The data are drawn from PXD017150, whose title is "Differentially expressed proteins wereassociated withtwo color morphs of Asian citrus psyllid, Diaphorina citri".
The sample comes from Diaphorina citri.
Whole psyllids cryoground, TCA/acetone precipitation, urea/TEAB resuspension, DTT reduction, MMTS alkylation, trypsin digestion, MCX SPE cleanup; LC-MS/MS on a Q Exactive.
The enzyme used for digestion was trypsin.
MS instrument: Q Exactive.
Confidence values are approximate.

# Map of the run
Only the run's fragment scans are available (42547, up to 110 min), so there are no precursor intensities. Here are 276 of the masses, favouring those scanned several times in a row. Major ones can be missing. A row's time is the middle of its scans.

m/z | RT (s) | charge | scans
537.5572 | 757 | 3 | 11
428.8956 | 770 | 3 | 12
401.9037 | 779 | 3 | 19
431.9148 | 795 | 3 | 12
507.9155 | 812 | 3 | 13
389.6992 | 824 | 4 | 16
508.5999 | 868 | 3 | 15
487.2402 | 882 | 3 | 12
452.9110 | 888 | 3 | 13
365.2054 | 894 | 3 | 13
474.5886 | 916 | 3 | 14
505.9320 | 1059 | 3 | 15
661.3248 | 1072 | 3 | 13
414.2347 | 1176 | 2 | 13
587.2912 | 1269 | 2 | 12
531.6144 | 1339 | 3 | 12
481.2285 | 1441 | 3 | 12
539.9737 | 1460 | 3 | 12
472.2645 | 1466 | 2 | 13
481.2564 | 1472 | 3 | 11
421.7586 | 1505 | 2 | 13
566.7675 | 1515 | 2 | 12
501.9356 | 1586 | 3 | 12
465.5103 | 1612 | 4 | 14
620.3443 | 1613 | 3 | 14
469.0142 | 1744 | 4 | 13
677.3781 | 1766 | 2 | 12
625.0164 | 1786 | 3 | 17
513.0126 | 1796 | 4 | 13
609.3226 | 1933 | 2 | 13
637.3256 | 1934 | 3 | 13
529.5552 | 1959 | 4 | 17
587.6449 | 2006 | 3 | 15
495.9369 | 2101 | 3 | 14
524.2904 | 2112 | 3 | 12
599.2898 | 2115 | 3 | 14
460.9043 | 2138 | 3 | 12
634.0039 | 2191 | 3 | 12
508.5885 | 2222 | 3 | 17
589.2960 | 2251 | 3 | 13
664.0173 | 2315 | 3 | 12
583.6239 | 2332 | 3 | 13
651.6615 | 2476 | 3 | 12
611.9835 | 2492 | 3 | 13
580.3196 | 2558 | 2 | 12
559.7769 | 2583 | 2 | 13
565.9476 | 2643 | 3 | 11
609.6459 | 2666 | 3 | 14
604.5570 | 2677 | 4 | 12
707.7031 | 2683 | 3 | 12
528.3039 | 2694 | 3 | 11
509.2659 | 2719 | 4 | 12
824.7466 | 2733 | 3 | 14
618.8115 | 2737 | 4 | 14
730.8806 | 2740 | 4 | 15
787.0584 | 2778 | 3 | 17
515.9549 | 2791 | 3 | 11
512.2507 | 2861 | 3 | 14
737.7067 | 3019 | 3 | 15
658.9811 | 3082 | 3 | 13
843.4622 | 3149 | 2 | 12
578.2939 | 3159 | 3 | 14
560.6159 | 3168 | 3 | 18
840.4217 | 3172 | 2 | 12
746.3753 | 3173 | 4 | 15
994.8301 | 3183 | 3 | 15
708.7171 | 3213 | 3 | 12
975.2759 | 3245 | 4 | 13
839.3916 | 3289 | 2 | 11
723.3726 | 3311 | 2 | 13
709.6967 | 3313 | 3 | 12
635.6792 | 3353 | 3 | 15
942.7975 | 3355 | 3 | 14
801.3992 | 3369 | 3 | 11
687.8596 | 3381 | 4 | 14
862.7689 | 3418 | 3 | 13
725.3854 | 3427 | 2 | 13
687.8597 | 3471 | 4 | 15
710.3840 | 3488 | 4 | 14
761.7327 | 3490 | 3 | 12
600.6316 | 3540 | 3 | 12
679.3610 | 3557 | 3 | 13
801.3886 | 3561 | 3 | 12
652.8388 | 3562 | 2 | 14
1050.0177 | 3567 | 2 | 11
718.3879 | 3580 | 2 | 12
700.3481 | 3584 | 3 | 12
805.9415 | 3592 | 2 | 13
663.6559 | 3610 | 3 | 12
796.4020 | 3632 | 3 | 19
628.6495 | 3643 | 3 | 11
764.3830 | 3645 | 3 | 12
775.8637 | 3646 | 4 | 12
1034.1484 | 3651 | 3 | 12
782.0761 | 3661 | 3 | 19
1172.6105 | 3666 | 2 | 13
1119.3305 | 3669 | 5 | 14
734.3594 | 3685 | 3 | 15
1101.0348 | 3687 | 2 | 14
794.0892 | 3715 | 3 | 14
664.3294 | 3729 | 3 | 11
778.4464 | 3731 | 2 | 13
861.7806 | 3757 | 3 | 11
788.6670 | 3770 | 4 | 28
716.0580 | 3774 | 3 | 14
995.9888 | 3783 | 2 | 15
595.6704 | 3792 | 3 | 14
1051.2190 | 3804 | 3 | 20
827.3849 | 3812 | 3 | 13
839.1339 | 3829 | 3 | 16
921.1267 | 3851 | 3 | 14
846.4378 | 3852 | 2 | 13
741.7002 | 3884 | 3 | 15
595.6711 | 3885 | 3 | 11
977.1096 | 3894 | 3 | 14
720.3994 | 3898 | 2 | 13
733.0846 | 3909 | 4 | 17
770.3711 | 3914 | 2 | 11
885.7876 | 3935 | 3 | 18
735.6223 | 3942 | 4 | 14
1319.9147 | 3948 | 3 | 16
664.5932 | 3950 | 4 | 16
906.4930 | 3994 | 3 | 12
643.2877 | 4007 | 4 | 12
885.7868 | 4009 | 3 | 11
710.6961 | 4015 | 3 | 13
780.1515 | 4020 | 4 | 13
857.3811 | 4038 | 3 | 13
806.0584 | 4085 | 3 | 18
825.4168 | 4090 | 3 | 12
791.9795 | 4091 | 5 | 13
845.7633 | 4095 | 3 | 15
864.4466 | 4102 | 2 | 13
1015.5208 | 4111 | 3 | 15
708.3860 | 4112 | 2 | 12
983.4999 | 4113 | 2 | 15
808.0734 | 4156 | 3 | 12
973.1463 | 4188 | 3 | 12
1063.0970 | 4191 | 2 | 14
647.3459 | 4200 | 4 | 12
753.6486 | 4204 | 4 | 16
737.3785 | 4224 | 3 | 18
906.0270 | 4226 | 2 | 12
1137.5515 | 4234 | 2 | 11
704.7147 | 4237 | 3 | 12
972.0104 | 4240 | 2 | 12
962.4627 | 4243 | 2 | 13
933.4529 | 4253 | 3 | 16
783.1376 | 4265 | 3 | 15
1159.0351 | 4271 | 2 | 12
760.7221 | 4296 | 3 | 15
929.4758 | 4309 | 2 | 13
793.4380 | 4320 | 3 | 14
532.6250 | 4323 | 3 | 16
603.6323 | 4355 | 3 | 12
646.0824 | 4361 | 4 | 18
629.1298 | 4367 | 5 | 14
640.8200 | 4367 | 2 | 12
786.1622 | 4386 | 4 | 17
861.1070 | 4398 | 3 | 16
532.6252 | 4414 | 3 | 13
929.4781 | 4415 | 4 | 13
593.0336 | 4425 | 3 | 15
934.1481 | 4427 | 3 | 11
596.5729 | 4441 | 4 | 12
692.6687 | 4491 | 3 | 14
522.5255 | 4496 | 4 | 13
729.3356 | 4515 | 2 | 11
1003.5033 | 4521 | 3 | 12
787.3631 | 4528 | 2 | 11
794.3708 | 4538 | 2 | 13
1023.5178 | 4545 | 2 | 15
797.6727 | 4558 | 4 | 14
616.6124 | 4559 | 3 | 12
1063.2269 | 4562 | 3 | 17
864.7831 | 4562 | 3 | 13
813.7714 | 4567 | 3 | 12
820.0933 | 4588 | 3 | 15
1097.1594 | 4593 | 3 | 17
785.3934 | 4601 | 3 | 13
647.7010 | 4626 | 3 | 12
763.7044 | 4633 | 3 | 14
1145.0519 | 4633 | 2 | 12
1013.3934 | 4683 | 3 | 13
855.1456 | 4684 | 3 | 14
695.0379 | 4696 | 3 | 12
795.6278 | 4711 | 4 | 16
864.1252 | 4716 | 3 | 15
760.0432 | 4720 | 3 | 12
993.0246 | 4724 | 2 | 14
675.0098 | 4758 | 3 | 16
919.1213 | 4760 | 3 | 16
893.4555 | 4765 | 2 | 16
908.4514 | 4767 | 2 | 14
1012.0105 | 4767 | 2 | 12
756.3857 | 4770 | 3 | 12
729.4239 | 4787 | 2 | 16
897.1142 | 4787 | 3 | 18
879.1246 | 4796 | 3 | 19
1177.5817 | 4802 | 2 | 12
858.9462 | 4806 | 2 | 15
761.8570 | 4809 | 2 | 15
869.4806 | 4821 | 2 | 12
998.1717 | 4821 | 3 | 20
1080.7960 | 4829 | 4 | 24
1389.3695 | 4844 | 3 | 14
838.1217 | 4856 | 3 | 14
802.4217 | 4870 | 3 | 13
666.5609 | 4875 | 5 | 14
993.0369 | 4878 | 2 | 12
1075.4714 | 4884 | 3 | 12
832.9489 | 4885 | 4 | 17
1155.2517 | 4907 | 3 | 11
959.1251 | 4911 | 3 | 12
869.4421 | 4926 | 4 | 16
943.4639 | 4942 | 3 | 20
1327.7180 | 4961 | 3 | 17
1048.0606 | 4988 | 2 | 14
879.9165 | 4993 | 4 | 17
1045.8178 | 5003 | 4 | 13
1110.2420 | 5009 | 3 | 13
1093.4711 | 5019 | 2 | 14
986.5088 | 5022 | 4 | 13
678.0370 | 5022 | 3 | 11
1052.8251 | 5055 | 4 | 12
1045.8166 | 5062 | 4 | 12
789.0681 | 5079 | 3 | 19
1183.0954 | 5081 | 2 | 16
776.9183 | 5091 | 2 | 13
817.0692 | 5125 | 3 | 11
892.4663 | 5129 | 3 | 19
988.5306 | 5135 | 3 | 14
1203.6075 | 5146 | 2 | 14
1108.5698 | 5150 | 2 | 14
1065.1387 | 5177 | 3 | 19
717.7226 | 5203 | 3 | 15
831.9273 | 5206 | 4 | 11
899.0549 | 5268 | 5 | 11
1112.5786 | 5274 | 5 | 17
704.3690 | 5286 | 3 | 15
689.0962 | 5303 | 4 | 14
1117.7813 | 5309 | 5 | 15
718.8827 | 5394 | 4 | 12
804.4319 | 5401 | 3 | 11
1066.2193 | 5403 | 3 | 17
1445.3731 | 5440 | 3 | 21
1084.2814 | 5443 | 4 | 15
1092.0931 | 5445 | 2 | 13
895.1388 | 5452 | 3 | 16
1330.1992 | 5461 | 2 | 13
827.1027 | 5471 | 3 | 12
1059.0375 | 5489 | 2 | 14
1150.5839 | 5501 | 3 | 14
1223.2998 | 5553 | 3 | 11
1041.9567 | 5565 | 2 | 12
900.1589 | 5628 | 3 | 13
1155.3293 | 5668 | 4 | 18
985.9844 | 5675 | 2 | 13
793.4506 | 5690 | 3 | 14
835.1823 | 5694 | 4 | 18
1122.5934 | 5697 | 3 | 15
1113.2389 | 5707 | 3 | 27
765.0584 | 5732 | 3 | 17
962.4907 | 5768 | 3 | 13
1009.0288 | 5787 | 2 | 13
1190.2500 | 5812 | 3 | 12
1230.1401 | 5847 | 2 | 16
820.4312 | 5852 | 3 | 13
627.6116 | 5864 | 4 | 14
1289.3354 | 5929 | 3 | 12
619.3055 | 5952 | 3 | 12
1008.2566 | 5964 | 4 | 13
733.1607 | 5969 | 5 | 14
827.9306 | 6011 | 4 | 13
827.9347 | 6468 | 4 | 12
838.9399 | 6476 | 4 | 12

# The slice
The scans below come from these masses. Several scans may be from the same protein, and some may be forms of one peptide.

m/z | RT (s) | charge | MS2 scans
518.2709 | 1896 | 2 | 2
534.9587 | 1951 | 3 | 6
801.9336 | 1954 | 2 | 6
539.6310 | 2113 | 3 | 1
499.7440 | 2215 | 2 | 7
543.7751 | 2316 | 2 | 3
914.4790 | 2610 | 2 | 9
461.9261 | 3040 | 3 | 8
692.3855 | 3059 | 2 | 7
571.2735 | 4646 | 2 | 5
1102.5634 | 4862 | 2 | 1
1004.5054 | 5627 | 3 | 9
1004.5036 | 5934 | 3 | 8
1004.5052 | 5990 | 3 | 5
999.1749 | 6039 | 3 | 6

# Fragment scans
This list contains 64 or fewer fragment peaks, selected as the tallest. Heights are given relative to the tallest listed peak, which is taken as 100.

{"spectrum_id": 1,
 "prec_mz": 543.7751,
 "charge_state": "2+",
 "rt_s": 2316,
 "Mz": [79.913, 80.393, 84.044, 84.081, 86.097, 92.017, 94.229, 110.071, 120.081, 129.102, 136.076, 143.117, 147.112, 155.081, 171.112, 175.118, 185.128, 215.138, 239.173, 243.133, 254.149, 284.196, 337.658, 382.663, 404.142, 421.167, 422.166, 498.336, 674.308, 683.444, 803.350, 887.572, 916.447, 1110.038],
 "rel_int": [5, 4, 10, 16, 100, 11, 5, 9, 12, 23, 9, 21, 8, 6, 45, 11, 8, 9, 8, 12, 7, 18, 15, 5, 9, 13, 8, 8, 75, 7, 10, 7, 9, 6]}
Leading candidate: VAIEPGVPC(+45.99)R
Match confidence: 99%
Other contenders: n/a
Source protein: Sorbitol dehydrogenase (LOC103520693, A0A1S4EPI6)
Explained peaks:
immonium L/I	86.097
y6	674.308
b2	171.112
a2	143.117
b3	284.196
y6(2+)	337.658
y3	421.167
internal IE	243.133
y1	175.118
immonium E-H2O	84.044
y7	803.350
internal IE-CO	215.138
y3-NH3	404.142
internal AI	185.128
internal PGV	254.149
internal PG	155.081

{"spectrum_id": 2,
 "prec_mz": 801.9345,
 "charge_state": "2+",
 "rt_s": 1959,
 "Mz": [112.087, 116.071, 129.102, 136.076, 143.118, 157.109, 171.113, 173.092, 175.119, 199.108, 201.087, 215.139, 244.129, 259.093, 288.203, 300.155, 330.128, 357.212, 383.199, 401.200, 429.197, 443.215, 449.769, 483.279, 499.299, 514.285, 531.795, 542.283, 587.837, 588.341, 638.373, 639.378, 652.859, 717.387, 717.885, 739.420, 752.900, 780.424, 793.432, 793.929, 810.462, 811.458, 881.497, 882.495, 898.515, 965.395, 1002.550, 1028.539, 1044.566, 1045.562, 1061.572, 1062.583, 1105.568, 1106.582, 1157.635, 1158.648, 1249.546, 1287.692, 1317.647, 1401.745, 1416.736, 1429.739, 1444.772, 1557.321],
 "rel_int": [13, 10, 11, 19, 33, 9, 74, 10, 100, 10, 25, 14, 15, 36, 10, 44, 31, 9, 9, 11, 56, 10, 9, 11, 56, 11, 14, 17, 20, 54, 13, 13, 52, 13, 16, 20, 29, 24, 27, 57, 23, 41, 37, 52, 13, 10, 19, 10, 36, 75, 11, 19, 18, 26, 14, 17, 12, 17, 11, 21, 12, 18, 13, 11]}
Leading candidate: VAEEIYAATRPNLR
Match confidence: 99%
Other contenders: n/a
Source protein: Succinate--CoA ligase [ADP/GDP-forming] subunit alpha, mitochondrial (LOC103506896, A0A1S3CX11)
Explained peaks:
y1	175.119
b2	171.113
b4	429.197
y4	499.299
b3	300.155
y8-NH3	881.497
internal EE	259.093
y9-NH3	1044.566
a2	143.118
internal AEE	330.128
internal AE	201.087
y7-NH3	810.462
y10(2+)	587.837
y6-NH3	739.420
immonium Y	136.076
b5	542.283
y10-NH3+i	1158.648
internal AAT	244.129
y10-NH3	1157.635
y5-NH3	638.373
y8	898.515
immonium R-NH3	112.087
a4	401.200
a5	514.285
internal AEEI	443.215
y2	288.203
internal AT	173.092
y1-H2O	157.109
y8(2+)	449.769

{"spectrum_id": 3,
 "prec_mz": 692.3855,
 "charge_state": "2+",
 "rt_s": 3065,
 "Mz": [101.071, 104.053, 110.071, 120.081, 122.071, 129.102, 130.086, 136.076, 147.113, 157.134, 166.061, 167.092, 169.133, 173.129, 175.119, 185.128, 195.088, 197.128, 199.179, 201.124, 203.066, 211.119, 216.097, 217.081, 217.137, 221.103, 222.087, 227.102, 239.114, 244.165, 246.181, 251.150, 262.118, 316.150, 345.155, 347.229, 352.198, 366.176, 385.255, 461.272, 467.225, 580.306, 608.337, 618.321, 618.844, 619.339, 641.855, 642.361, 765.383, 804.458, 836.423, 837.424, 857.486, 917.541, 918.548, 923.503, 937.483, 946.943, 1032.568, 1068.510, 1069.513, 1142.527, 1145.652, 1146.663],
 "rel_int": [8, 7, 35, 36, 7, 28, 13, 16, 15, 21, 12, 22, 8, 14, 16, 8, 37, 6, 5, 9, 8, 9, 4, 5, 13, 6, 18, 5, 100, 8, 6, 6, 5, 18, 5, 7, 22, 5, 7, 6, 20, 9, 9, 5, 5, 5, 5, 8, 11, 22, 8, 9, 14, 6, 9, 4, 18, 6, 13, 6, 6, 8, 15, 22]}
Leading candidate: THLDLPVFNTVK
Match confidence: 99%
Other contenders: n/a
Source protein: Succinate--CoA ligase [ADP/GDP-forming] subunit alpha, mitochondrial (LOC103506896, A0A1S3CX11)
Explained peaks:
b2	239.114
immonium F	120.081
immonium H	110.071
y1-H2O	129.102
b3	352.198
y7	804.458
b4	467.225
y1	147.113
y10	1145.652
internal TV-CO	173.129
y9	1032.568
y1-NH3	130.086
b5	580.306
a2	211.119
internal TV	201.124
y5	608.337
internal PV-CO	169.133
y3	347.229
internal HL	251.150
y8	917.541
y4	461.272
internal PV	197.128
y2	246.181
b2-H2O	221.103
b11(2+)	619.339
internal FN	262.118
y11(2+)	641.855
internal HLD	366.176
b8	923.503
internal NT	216.097

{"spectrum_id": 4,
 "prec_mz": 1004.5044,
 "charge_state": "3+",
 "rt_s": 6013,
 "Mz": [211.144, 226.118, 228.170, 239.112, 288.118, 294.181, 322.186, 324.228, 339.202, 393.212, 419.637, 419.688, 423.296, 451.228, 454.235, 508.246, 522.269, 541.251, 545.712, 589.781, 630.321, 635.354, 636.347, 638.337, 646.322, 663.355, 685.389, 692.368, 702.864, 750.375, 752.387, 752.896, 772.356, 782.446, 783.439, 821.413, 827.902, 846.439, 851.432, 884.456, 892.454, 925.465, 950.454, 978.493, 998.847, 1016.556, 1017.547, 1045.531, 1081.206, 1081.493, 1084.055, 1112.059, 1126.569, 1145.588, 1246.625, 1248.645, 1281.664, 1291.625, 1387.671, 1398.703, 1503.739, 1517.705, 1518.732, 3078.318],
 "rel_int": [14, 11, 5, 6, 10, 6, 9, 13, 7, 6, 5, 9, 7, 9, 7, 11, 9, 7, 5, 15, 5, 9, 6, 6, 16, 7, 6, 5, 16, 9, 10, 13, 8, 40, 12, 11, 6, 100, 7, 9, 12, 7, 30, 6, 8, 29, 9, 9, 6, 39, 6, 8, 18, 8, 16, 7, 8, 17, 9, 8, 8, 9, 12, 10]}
Leading candidate: AIHEALDAEMPLIVC(+45.99)ITEGIPQLDM(+15.99)VK
Match confidence: 99%
Other contenders: n/a
Source protein: Succinate--CoA ligase [ADP/GDP-forming] subunit alpha, mitochondrial (LOC103506896, A0A1S3CX11)
Explained peaks:
y7	846.439
b10	1081.493
b9	950.454
y9	1016.556
b12	1291.625
b13(2+)	702.864
b12(2+)	646.322
y11	1246.625
b11(2+)	589.781
internal PL	211.144
internal PLI	324.228
b4(2+)	226.118
y4	508.246
b8	821.413
b14(2+)	752.387
internal TEG	288.118
b5	522.269
b3	322.186
b6	635.354
b4	451.228
b7	750.375
y10	1145.588
parent-NH3(3+)	998.847
b10(2+)	541.251
internal PLIV	423.296
internal IPQ	339.202
y6-CH4SO	685.389
y3	393.212
y2-H2O	228.170

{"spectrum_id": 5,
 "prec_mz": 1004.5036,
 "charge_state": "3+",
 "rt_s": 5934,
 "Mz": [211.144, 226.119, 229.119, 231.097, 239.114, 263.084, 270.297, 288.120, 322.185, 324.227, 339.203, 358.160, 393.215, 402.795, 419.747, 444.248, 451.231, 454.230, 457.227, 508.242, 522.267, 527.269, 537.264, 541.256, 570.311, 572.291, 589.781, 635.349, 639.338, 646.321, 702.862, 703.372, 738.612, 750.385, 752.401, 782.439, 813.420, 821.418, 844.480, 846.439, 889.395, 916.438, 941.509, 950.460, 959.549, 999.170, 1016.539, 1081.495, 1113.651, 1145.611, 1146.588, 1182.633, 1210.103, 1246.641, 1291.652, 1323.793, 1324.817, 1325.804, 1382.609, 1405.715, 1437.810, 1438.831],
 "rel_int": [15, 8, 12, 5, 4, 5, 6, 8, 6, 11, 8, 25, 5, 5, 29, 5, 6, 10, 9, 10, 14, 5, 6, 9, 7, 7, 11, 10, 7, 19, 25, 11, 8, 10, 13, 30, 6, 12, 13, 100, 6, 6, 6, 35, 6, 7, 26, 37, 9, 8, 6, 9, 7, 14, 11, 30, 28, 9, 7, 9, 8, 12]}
Same precursor as scan 4. Recurring here: that scan's b12(2+), b13(2+), b14(2+), y3, y4, y7, y9 and y11.
Leading candidate: AIHEALDAEMPLIVC(+45.99)ITEGIPQLDM(+15.99)VK
Match confidence: 99%
Other contenders: n/a
Source protein: Succinate--CoA ligase [ADP/GDP-forming] subunit alpha, mitochondrial (LOC103506896, A0A1S3CX11)
Explained peaks:
y7	846.439
b10	1081.495
b9	950.460
y7-CH4SO	782.439
y9	1016.539
b13(2+)	702.862
b12(2+)	646.321
internal PL	211.144
y11	1246.641
b5	522.267
b14(2+)	752.401
internal LD	229.119
b8	821.418
internal PLI	324.227
b11(2+)	589.781
b12	1291.652
b6	635.349
internal PQLD	454.230
y4	508.242
b7	750.385
y11-CH4SO	1182.633
b10(2+)	541.256
internal IPQ	339.203
b4(2+)	226.119
internal TEG	288.120
internal PLIVC(+45.99)	572.291
y8-H2O	941.509
b4	451.231
b3	322.185
y4-CH4SO	444.248
internal TE	231.097
y3	393.215

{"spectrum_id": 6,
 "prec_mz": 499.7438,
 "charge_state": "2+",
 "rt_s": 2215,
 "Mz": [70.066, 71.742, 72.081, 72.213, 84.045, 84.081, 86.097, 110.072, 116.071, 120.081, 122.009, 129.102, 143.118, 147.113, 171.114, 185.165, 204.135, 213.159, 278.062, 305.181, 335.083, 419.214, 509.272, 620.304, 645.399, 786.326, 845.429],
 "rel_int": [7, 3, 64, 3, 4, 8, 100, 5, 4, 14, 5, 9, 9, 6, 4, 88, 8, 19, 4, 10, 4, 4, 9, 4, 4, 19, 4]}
Leading candidate: VIC(+45.99)QGFTGK
Match confidence: 99%
Other contenders: n/a
Source protein: Succinate--CoA ligase [ADP/GDP-forming] subunit alpha, mitochondrial (LOC103506896, A0A1S3CX11)
Explained peaks:
immonium L/I	86.097
a2	185.165
immonium V	72.081
y7	786.326
b2	213.159
immonium F	120.081
y3	305.181
y1-H2O	129.102
y5	509.272
immonium K-NH3	84.081
y2	204.135
y1	147.113
internal C(+45.99)Q	278.062
y6-NH3	620.304
immonium Q-NH3	84.045
internal C(+45.99)QG	335.083

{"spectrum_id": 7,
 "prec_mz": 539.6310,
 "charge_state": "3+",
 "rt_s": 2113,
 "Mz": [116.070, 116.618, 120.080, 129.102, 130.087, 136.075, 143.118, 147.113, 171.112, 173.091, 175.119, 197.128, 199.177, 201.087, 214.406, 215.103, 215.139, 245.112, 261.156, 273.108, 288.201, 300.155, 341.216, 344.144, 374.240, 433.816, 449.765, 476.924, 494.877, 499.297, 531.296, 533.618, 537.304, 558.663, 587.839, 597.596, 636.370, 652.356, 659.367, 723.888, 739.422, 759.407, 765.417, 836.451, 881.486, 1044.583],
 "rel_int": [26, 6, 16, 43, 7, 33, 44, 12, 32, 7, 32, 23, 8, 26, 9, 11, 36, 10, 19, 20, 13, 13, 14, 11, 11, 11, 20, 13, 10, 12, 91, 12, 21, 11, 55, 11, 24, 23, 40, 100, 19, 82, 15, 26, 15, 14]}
Relative to scan 2, the neutral mass is about 14.02 Da heavier. The peaks in common include that scan's b2, b3, y1, y2, y4, y8(2+) and y10(2+).
Leading candidate: VAEE(+14.02)IYAATRPNLR
Match confidence: 85%
Other contenders: n/a
Source protein: Succinate--CoA ligase [ADP/GDP-forming] subunit alpha, mitochondrial (LOC103506896, A0A1S3CX11)
Explained peaks:
y12(2+)	723.888
y9(2+)	531.296
y13(2+)	759.407
y10(2+)	587.839
a2	143.118
y11(2+)	659.367
immonium Y	136.075
b2	171.112
y1	175.119
internal AE	201.087
y8(2+)	449.765
internal EE(+14.02)	273.108
y6-NH3	739.422
y8-NH3	881.486
y2	288.201
b3	300.155
y4	499.297
internal AEE(+14.02)	344.144
internal EE(+14.02)-CO	245.112
internal AT	173.091

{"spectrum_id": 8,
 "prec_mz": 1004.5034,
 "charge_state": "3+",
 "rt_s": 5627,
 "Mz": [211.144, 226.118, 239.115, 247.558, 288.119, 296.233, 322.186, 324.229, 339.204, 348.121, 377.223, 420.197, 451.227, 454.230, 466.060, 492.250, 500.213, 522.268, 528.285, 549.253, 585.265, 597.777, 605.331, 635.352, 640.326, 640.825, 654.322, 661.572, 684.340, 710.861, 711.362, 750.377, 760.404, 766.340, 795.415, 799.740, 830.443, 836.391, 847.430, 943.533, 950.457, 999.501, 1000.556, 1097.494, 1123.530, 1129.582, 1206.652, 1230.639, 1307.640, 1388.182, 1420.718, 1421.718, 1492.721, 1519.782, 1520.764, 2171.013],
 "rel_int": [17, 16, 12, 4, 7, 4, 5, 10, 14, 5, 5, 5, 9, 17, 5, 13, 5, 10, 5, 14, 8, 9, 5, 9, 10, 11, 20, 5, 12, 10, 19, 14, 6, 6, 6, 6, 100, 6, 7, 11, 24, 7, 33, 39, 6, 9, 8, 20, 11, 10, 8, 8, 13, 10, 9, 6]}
Same precursor as scan 5, but 5 min earlier. A modification may sit on another residue here, which would move the fragments between the two sites. Shared peaks include that scan's b3, b4, b4(2+), b5, b6, b7 and b9.
Leading candidate: AIHEALDAEM(+15.99)PLIVC(+45.99)ITEGIPQLDMVK
Match confidence: 99%
Other contenders: n/a
Source protein: Succinate--CoA ligase [ADP/GDP-forming] subunit alpha, mitochondrial (LOC103506896, A0A1S3CX11)
Explained peaks:
y7	830.443
b10	1097.494
y9	1000.556
b9	950.457
y11	1230.639
b12(2+)	654.322
internal PQLD	454.230
internal PL	211.144
b4(2+)	226.118
b10(2+)	549.253
b7	750.377
internal IPQ	339.204
y13	1492.721
y4	492.250
internal PQLDMV	684.340
y8	943.533
b12	1307.640
b14	1519.782
b13(2+)	710.861
b5	522.268
internal PLI	324.229
b6	635.352
y10	1129.582
b4	451.227
b11(2+)	597.777
b13+i	1421.718
b13	1420.718
internal TEG	288.119
b14(2+)	760.404
y5	605.331
y3	377.223
internal AEM(+15.99)	348.121
b3	322.186

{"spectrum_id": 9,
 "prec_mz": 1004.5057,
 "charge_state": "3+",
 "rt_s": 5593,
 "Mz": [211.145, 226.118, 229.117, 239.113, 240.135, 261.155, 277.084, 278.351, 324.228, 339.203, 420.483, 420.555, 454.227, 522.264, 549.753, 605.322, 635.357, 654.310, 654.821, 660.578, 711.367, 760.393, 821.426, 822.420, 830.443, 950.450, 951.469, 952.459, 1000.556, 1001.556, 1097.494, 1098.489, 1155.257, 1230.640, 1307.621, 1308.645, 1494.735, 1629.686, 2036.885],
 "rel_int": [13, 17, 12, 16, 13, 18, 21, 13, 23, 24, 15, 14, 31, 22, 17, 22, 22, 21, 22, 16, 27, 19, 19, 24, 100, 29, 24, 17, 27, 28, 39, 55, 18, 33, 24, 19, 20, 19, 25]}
The same precursor as scan 4, but 7 min earlier. A modification may sit on another residue here, which would move the fragments between the two sites. The peaks in common include that scan's b4(2+), b5, b6, b8 and b9.
Leading candidate: AIHEALDAEM(+15.99)PLIVC(+45.99)ITEGIPQLDMVK
Match confidence: 90%
Other contenders: n/a
Source protein: Succinate--CoA ligase [ADP/GDP-forming] subunit alpha, mitochondrial (LOC103506896, A0A1S3CX11)
Explained peaks:
y7	830.443
b10	1097.494
y11	1230.640
internal PQLD	454.227
b9	950.450
y9+i	1001.556
y9	1000.556
internal IPQ	339.203
b12	1307.621
internal PLI	324.228
b6	635.357
b5	522.264
y5	605.322
internal EM(+15.99)	277.084
b12(2+)	654.310
b14(2+)	760.393
b8	821.426
b4(2+)	226.118
internal PL	211.145
internal LD	229.117

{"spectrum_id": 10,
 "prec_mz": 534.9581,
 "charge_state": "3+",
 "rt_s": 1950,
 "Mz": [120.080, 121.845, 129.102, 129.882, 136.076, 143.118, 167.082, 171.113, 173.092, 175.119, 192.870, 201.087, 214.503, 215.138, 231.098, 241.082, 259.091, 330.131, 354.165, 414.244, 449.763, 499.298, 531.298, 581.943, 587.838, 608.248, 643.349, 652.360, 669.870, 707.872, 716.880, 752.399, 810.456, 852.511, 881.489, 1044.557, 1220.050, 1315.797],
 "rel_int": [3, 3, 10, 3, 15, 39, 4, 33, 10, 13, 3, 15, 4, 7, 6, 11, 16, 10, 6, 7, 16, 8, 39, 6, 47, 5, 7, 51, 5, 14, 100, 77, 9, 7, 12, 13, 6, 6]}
Same neutral mass as scan 2, in a different charge state and at about the same time. Recurring here: scan 2's b2, y1, y4, y8(2+) and y10(2+).
Leading candidate: VAEEIYAATRPNLR
Match confidence: 99%
Other contenders: n/a
Source protein: Succinate--CoA ligase [ADP/GDP-forming] subunit alpha, mitochondrial (LOC103506896, A0A1S3CX11)
Explained peaks:
y12(2+)	716.880
y13(2+)	752.399
y11(2+)	652.360
y10(2+)	587.838
a2	143.118
y9(2+)	531.298
b2	171.113
y8(2+)	449.763
internal EE	259.091
immonium Y	136.076
internal AE	201.087
y12-H2O(2+)	707.872
y9-NH3	1044.557
y1	175.119
y8-NH3	881.489
internal EE-H2O	241.082
internal AEE	330.131
internal AT	173.092
y7-NH3	810.456
y4	499.298
y11-H2O(2+)	643.349
y7(2+)	414.244
internal EE-CO	231.098

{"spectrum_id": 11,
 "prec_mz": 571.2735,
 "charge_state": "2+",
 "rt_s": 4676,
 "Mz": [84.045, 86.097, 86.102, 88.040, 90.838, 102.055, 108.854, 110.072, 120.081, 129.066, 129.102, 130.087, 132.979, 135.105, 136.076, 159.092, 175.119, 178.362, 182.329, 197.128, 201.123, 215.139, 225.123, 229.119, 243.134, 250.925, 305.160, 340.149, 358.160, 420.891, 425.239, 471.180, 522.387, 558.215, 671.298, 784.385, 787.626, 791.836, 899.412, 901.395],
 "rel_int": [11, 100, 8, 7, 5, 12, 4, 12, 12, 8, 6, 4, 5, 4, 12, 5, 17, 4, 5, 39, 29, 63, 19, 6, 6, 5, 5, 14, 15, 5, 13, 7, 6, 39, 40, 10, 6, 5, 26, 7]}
Leading candidate: EIDILSC(+45.99)FR
Match confidence: 99%
Other contenders: n/a
Source protein: Sorbitol dehydrogenase (LOC103520693, A0A1S4EPI6)
Explained peaks:
immonium L/I	86.097
a2	215.139
y5	671.298
y4	558.215
internal LS	201.123
y7	899.412
b2-H2O	225.123
y1	175.119
b3	358.160
b3-H2O	340.149
a1	102.055
immonium F	120.081
immonium E-H2O	84.045
y6	784.385
immonium D	88.040
y3	471.180
internal ID	229.119
b2	243.134
y2-NH3	305.160

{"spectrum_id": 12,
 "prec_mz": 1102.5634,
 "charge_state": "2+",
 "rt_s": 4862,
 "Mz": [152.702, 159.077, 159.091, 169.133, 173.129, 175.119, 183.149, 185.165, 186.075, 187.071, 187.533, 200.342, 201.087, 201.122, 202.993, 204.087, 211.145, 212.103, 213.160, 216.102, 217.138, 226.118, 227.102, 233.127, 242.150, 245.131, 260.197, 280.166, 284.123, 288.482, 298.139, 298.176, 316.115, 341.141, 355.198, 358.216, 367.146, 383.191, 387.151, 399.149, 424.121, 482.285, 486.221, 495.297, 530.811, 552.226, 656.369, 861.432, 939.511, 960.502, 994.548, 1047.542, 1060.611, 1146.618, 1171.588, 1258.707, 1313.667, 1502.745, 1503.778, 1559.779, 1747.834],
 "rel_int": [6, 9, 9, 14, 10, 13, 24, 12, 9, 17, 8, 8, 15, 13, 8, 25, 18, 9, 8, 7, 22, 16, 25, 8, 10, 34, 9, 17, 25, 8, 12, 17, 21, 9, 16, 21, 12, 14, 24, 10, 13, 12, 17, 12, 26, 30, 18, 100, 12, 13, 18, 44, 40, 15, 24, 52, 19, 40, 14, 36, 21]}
Leading candidate: LMLVGMGPQMVSVPLVNAC(+45.99)AK
Match confidence: 99%
Other contenders: n/a
Source protein: Sorbitol dehydrogenase (LOC103520693, A0A1S4EPI6)
Explained peaks:
y8	861.432
y10	1047.542
y14	1502.745
y15	1559.779
b2	245.131
y5	552.226
a2	217.138
b3	358.216
y17	1747.834
y2-NH3	201.122
y9	960.502
y3	367.146

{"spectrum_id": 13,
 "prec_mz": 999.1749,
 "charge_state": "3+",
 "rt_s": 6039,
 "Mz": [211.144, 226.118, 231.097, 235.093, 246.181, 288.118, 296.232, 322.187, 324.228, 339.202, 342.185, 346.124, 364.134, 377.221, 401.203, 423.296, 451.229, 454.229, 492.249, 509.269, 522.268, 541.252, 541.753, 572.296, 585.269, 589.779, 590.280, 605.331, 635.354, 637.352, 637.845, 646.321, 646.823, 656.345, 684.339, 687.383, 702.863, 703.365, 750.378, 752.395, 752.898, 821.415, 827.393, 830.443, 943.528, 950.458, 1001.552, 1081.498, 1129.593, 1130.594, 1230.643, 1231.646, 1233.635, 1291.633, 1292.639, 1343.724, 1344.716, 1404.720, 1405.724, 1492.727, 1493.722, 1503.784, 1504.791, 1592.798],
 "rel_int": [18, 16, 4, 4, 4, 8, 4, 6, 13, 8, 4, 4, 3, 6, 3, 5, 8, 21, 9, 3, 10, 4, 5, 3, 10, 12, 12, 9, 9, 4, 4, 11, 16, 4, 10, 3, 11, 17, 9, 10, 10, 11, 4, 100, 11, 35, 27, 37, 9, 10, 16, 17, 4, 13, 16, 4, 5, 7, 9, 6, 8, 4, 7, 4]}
Relative to scan 8, the neutral mass is about 15.99 Da lighter. Shared peaks include that scan's y3, y4, y5, y7, y8, y10, y11 and y13. Moved by the same mass, divided by the ion's charge: scan 8's b10 to 1081.498, b10(2+) to 541.252, b11(2+) to 589.779, b12 to 1291.633, b12(2+) to 646.321.
Leading candidate: AIHEALDAEMPLIVC(+45.99)ITEGIPQLDMVK
Match confidence: 99%
Other contenders: n/a
Source protein: Succinate--CoA ligase [ADP/GDP-forming] subunit alpha, mitochondrial (LOC103506896, A0A1S3CX11)
Explained peaks:
y7	830.443
b10	1081.498
b9	950.458
internal PQLD	454.229
internal PL	211.144
b13(2+)+i	703.365
y11+i	1231.646
b12(2+)+i	646.823
b4(2+)	226.118
y11	1230.643
b12+i	1292.639
internal PLI	324.228
b12	1291.633
b11(2+)+i	590.280
b11(2+)	589.779
b13(2+)	702.863
b8	821.415
b12(2+)	646.321
y8	943.528
y10+i	1130.594
internal PQLDMV	684.339
b14(2+)+i	752.898
b5	522.268
internal PQLDM	585.269
b14(2+)	752.395
y4	492.249
b7	750.378
y5	605.331
b13+i	1405.724
b6	635.354
y10	1129.593
internal IPQ	339.202
y13+i	1493.722
b4	451.229
internal TEG	288.118
b14+i	1504.791
b13	1404.720
y3	377.221
b3	322.187
y13	1492.727
internal PLIV	423.296
y12+i	1344.716
b10(2+)+i	541.753
b14	1503.784
y12	1343.724
y2	246.181
internal C(+45.99)IT-H2O	346.124
b10(2+)	541.252
internal MPL	342.185
internal TE	231.097
internal PLIVC(+45.99)	572.296
internal ITEG	401.203
internal C(+45.99)IT	364.134

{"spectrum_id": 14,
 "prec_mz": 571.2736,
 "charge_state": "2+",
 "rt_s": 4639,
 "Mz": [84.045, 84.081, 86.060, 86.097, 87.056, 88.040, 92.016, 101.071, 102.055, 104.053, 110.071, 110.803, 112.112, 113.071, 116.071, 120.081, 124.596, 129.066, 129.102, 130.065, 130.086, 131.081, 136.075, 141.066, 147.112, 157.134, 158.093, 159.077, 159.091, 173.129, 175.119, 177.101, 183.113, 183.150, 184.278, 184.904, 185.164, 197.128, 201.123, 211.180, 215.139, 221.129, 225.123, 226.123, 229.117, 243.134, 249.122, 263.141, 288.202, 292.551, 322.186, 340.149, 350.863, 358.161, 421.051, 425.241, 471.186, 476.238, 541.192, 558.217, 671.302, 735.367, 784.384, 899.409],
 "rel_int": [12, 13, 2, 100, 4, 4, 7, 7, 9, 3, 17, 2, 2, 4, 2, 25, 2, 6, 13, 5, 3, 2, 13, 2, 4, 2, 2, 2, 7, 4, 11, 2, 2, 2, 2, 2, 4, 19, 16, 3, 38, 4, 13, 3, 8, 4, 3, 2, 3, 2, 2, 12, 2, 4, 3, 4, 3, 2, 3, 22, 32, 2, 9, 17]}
The same precursor as scan 11. The peaks in common include scan 11's b2, b3, y1, y3, y4, y5, y6 and y7.
Leading candidate: EIDILSC(+45.99)FR
Match confidence: 99%
Other contenders: n/a
Source protein: Sorbitol dehydrogenase (LOC103520693, A0A1S4EPI6)
Explained peaks:
immonium L/I	86.097
a2	215.139
y5	671.302
immonium F	120.081
y4	558.217
y7	899.409
internal LS	201.123
b2-H2O	225.123
immonium E-H2O	84.045
b3-H2O	340.149
y1	175.119
a1	102.055
y6	784.384
internal ID	229.117
b2	243.134
b3	358.161
internal LS-CO	173.129
immonium D	88.040
y4-NH3	541.192
y3	471.186
y2	322.186
y1-NH3	158.093
internal LS-H2O	183.113

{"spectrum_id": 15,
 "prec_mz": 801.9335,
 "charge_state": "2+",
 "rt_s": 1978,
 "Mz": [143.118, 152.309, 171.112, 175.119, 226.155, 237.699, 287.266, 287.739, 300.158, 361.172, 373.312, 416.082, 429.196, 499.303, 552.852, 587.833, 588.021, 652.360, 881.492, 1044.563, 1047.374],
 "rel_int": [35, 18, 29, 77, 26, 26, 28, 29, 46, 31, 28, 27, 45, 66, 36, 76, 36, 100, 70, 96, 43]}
Same neutral mass as scan 10, at another charge and at about the same time. Shared peaks include that scan's b2, y1, y4, y10(2+) and y11(2+).
Leading candidate: VAEEIYAATRPNLR
Match confidence: 90%
Other contenders: n/a
Source protein: Succinate--CoA ligase [ADP/GDP-forming] subunit alpha, mitochondrial (LOC103506896, A0A1S3CX11)
Explained peaks:
y11(2+)	652.360
y9-NH3	1044.563
y1	175.119
y10(2+)	587.833
y8-NH3	881.492
y4	499.303
b3	300.158
b4	429.196
a2	143.118
b2	171.112

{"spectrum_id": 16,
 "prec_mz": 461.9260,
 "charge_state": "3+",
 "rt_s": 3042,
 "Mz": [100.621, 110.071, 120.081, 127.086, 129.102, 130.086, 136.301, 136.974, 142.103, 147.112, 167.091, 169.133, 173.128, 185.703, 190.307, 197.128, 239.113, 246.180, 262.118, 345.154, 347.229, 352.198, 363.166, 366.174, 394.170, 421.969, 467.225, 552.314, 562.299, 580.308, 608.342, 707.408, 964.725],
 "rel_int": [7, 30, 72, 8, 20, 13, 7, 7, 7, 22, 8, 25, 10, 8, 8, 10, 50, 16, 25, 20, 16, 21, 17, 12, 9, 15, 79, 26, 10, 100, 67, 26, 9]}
The same neutral mass as scan 3, in a different charge state and at about the same time. The peaks in common include that scan's b2, b3, b4, b5, y1, y2, y3 and y5.
Leading candidate: THLDLPVFNTVK
Match confidence: 99%
Other contenders: n/a
Source protein: Succinate--CoA ligase [ADP/GDP-forming] subunit alpha, mitochondrial (LOC103506896, A0A1S3CX11)
Explained peaks:
b5	580.308
b4	467.225
immonium F	120.081
y5	608.342
b2	239.113
immonium H	110.071
y6	707.408
a5	552.314
internal FN	262.118
internal PV-CO	169.133
y1	147.112
b3	352.198
y1-H2O	129.102
internal FNT-H2O	345.154
internal FNT	363.166
y3	347.229
y2	246.180
y1-NH3	130.086
internal HLD	366.174
internal PV	197.128
b5-H2O	562.299

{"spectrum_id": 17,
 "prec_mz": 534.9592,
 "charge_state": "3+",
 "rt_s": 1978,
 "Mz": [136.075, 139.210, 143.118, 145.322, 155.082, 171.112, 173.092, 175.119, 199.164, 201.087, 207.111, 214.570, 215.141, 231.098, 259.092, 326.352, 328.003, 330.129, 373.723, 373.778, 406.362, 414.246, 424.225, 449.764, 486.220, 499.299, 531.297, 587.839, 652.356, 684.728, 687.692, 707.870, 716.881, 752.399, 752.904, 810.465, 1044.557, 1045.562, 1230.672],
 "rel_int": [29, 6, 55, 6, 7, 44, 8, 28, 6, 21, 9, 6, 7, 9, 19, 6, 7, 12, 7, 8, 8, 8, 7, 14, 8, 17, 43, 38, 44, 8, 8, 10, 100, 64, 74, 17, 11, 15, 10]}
The same neutral mass as scan 2, in a different charge state and at about the same time. Recurring here: scan 2's b2, y1, y4, y8(2+) and y10(2+).
Leading candidate: VAEEIYAATRPNLR
Match confidence: 99%
Other contenders: n/a
Source protein: Succinate--CoA ligase [ADP/GDP-forming] subunit alpha, mitochondrial (LOC103506896, A0A1S3CX11)
Explained peaks:
y12(2+)	716.881
y13(2+)+i	752.904
y13(2+)	752.399
a2	143.118
y11(2+)	652.356
b2	171.112
y9(2+)	531.297
y10(2+)	587.839
immonium Y	136.075
y1	175.119
internal AE	201.087
internal EE	259.092
y7-NH3	810.465
y4	499.299
y9-NH3+i	1045.562
y8(2+)	449.764
internal AEE	330.129
y9-NH3	1044.557
y12-H2O(2+)	707.870
internal EE-CO	231.098
y7(2+)	414.246
internal AT	173.092
internal AT-H2O	155.082

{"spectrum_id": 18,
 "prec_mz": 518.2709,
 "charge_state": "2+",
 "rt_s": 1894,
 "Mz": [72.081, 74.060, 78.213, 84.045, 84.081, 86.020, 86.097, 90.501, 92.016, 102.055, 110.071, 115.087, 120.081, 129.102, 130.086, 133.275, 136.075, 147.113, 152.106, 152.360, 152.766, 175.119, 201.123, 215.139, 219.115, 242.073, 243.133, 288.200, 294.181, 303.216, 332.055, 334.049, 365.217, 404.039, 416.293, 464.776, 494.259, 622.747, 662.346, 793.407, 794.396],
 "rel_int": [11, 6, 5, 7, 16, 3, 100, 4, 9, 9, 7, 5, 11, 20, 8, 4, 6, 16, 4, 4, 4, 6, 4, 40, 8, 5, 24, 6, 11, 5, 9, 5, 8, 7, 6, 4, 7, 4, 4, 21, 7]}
Leading candidate: LEEAVEAFK
Match confidence: 85%
Other contenders: n/a
Source protein: Sorbitol dehydrogenase (LOC103520693, A0A1S4EPI6)
Explained peaks:
immonium L/I	86.097
a2	215.139
b2	243.133
y7	793.407
y1-H2O	129.102
y1	147.113
immonium K-NH3	84.081
immonium F	120.081
y2	294.181
immonium V	72.081
immonium E	102.055
y1-NH3	130.086
y3	365.217
y4	494.259
immonium E-H2O	84.045

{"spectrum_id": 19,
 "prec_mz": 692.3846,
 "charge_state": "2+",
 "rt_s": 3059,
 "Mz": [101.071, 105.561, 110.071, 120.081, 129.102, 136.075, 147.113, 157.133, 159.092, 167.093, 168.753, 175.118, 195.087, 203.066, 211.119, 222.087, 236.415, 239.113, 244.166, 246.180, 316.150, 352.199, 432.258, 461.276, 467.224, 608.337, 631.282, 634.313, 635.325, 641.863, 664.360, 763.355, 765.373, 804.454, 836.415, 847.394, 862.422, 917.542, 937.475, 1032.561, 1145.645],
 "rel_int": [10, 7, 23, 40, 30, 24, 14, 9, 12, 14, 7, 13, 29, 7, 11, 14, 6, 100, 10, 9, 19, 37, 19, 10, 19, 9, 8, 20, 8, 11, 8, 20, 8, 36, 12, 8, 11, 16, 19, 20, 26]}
The same neutral mass as scan 16, in a different charge state and at about the same time. The peaks in common include scan 16's b2, b3, b4, y1, y2 and y5.
Leading candidate: THLDLPVFNTVK
Match confidence: 99%
Other contenders: n/a
Source protein: Succinate--CoA ligase [ADP/GDP-forming] subunit alpha, mitochondrial (LOC103506896, A0A1S3CX11)
Explained peaks:
b2	239.113
immonium F	120.081
b3	352.199
y7	804.454
y1-H2O	129.102
y10	1145.645
immonium H	110.071
y9	1032.561
b4	467.224
y8	917.542
y1	147.113
a2	211.119
y11(2+)	641.863
y4	461.276
y2	246.180
y5	608.337
Apparently also in the isolation window: DGDKVQGFYTVVESDGSLR/3 at m/z 691.34, with y1 175.118, y4 432.258, y6 634.313, y7 763.355, b8 847.394, y8 862.422

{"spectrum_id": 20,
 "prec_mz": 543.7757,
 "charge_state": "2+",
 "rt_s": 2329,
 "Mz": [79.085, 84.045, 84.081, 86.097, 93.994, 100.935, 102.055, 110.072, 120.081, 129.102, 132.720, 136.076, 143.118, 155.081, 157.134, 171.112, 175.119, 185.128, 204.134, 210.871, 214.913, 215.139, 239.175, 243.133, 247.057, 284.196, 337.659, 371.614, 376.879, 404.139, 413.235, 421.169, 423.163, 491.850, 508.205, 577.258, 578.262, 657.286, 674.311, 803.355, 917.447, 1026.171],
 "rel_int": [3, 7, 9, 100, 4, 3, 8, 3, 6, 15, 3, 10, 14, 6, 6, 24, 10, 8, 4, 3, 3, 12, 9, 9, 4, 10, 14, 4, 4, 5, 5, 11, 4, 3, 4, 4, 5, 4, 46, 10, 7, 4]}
Same precursor as scan 1 and at about the same time. Shared peaks include scan 1's b2, b3, y1, y3, y6, y6(2+) and y7.
Leading candidate: VAIEPGVPC(+45.99)R
Match confidence: 99%
Other contenders: n/a
Source protein: Sorbitol dehydrogenase (LOC103520693, A0A1S4EPI6)
Explained peaks:
immonium L/I	86.097
y6	674.311
b2	171.112
y6(2+)	337.659
a2	143.118
internal IE-CO	215.139
y3	421.169
y7	803.355
y1	175.119
b3	284.196
internal IE	243.133
internal AI	185.128
immonium E	102.055
immonium E-H2O	84.045
internal AI-CO	157.134
internal PG	155.081
y3-NH3	404.139
b4	413.235
y6-NH3	657.286
internal PC(+45.99)	247.057
y5	577.258

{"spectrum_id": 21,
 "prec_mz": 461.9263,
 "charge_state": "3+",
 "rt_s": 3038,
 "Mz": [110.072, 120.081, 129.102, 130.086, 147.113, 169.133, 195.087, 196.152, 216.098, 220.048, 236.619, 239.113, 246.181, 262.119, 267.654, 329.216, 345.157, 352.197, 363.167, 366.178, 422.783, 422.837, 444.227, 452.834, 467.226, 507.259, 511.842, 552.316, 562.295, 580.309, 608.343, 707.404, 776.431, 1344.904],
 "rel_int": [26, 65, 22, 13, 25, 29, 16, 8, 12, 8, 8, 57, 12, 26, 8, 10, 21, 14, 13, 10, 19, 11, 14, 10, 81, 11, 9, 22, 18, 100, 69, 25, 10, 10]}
The same neutral mass as scan 3, at another charge and at about the same time. Shared peaks include that scan's b2, b3, b4, b5, y1, y2 and y5.
Leading candidate: THLDLPVFNTVK
Match confidence: 99%
Other contenders: n/a
Source protein: Succinate--CoA ligase [ADP/GDP-forming] subunit alpha, mitochondrial (LOC103506896, A0A1S3CX11)
Explained peaks:
b5	580.309
b4	467.226
y5	608.343
immonium F	120.081
b2	239.113
internal FN	262.119
immonium H	110.072
y6	707.404
y1	147.113
a5	552.316
y1-H2O	129.102
internal FNT-H2O	345.157
b5-H2O	562.295
b3	352.197
internal FNT	363.167
y1-NH3	130.086
internal NT	216.098
y2	246.181
y3-H2O	329.216
internal HLD	366.178
b7	776.431

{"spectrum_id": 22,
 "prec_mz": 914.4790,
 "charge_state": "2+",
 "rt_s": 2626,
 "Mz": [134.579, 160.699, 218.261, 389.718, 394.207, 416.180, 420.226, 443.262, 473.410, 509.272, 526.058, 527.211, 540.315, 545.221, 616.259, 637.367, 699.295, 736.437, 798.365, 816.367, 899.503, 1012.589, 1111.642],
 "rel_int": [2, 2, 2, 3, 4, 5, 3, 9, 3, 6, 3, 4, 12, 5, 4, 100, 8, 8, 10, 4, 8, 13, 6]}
Leading candidate: DATGAEATVIYVPPPGAAK
Match confidence: 99%
Other contenders: n/a
Source protein: Succinate--CoA ligase [ADP/GDP-forming] subunit alpha, mitochondrial (LOC103506896, A0A1S3CX11)
Explained peaks:
y7	637.367
y10	1012.589
y6	540.315
b9-H2O	798.365
y5	443.262
y9	899.503
b8-H2O	699.295
y8	736.437
y11	1111.642
b5	416.180
b6	545.221
b6-H2O	527.211
b9	816.367
internal PPGAA	394.207
b7	616.259
internal PPPGA	420.226

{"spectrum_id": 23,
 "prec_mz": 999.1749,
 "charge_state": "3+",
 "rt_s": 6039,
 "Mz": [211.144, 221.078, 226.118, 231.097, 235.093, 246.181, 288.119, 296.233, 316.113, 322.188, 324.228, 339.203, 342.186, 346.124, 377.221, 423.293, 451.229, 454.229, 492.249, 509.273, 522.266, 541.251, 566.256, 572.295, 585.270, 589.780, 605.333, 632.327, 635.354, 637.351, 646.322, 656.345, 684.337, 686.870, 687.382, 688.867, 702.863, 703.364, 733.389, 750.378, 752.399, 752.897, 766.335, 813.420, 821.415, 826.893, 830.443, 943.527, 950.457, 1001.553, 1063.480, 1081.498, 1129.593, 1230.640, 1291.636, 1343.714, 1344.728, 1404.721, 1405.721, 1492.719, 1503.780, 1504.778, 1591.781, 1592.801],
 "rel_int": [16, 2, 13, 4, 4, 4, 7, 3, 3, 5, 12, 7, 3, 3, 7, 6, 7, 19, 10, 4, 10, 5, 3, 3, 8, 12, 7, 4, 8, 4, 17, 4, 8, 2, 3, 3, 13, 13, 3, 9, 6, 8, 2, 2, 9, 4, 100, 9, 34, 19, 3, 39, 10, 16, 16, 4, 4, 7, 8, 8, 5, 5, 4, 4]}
Same precursor as scan 13 and at about the same time. The peaks in common include that scan's y4, y5, y7, y8, y10, y11, y12 and y13.
Leading candidate: AIHEALDAEMPLIVC(+45.99)ITEGIPQLDMVK
Match confidence: 99%
Other contenders: n/a
Source protein: Succinate--CoA ligase [ADP/GDP-forming] subunit alpha, mitochondrial (LOC103506896, A0A1S3CX11)
Explained peaks:
y7	830.443
b10	1081.498
b9	950.457
internal PQLD	454.229
b12(2+)	646.322
internal PL	211.144
b12	1291.636
y11	1230.640
b13(2+)+i	703.364
b4(2+)	226.118
b13(2+)	702.863
internal PLI	324.228
b11(2+)	589.780
y4	492.249
y10	1129.593
b5	522.266
b8	821.415
b7	750.378
y8	943.527
b14(2+)+i	752.897
b6	635.354
b13+i	1405.721
internal PQLDMV	684.337
y13	1492.719
internal PQLDM	585.270
y5	605.333
b13	1404.721
internal TEG	288.119
internal IPQ	339.203
y3	377.221
b4	451.229
b14(2+)	752.399
internal PLIV	423.293
b14+i	1504.778
b14	1503.780
b10(2+)	541.251
b3	322.188
y12+i	1344.728
y2	246.181
y12	1343.714
internal TE	231.097
b15(2+)	826.893
y14	1591.781
internal MPL	342.186
b10-H2O	1063.480
internal PLIVC(+45.99)	572.295
y6	733.389
internal DAE	316.113
y7-NH3	813.420

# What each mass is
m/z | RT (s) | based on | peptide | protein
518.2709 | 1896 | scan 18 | LEEAVEAFK | Sorbitol dehydrogenase (A0A1S4EPI6)
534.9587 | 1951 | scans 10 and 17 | VAEEIYAATRPNLR | Succinate--CoA ligase [ADP/GDP-forming] subunit alpha, mitochondrial (A0A1S3CX11)
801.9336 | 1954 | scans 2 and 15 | VAEEIYAATRPNLR | Succinate--CoA ligase [ADP/GDP-forming] subunit alpha, mitochondrial (A0A1S3CX11)
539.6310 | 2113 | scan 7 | VAEE(+14.02)IYAATRPNLR | Succinate--CoA ligase [ADP/GDP-forming] subunit alpha, mitochondrial (A0A1S3CX11)
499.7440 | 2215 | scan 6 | VIC(+45.99)QGFTGK | Succinate--CoA ligase [ADP/GDP-forming] subunit alpha, mitochondrial (A0A1S3CX11)
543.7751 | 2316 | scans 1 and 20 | VAIEPGVPC(+45.99)R | Sorbitol dehydrogenase (A0A1S4EPI6)
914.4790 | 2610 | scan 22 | DATGAEATVIYVPPPGAAK | Succinate--CoA ligase [ADP/GDP-forming] subunit alpha, mitochondrial (A0A1S3CX11)
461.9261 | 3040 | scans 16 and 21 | THLDLPVFNTVK | Succinate--CoA ligase [ADP/GDP-forming] subunit alpha, mitochondrial (A0A1S3CX11)
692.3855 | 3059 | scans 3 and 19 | THLDLPVFNTVK | Succinate--CoA ligase [ADP/GDP-forming] subunit alpha, mitochondrial (A0A1S3CX11)
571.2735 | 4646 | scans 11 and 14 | EIDILSC(+45.99)FR | Sorbitol dehydrogenase (A0A1S4EPI6)
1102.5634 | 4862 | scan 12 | LMLVGMGPQMVSVPLVNAC(+45.99)AK | Sorbitol dehydrogenase (A0A1S4EPI6)
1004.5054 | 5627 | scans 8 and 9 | AIHEALDAEM(+15.99)PLIVC(+45.99)ITEGIPQLDMVK | Succinate--CoA ligase [ADP/GDP-forming] subunit alpha, mitochondrial (A0A1S3CX11)
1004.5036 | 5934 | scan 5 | AIHEALDAEMPLIVC(+45.99)ITEGIPQLDM(+15.99)VK | Succinate--CoA ligase [ADP/GDP-forming] subunit alpha, mitochondrial (A0A1S3CX11)
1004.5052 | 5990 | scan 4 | AIHEALDAEMPLIVC(+45.99)ITEGIPQLDM(+15.99)VK | Succinate--CoA ligase [ADP/GDP-forming] subunit alpha, mitochondrial (A0A1S3CX11)
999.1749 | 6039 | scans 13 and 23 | AIHEALDAEMPLIVC(+45.99)ITEGIPQLDMVK | Succinate--CoA ligase [ADP/GDP-forming] subunit alpha, mitochondrial (A0A1S3CX11)

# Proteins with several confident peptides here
- Scans 1, 11, 12, 14, 18 and 20: 4 peptides of Sorbitol dehydrogenase (LOC103520693, A0A1S4EPI6). These scans cover residues 88-97, 157-186 and 215-223 of its 242 residues.
- Scans 2, 3, 4, 5, 6, 7, 8, 9, 10, 13, 15, 16, 17, 19, 21, 22 and 23: 5 peptides of Succinate--CoA ligase [ADP/GDP-forming] subunit alpha, mitochondrial (LOC103506896, A0A1S3CX11). These scans cover residues 27-40, 47-55, 83-94 and 98-143 of its 335 residues.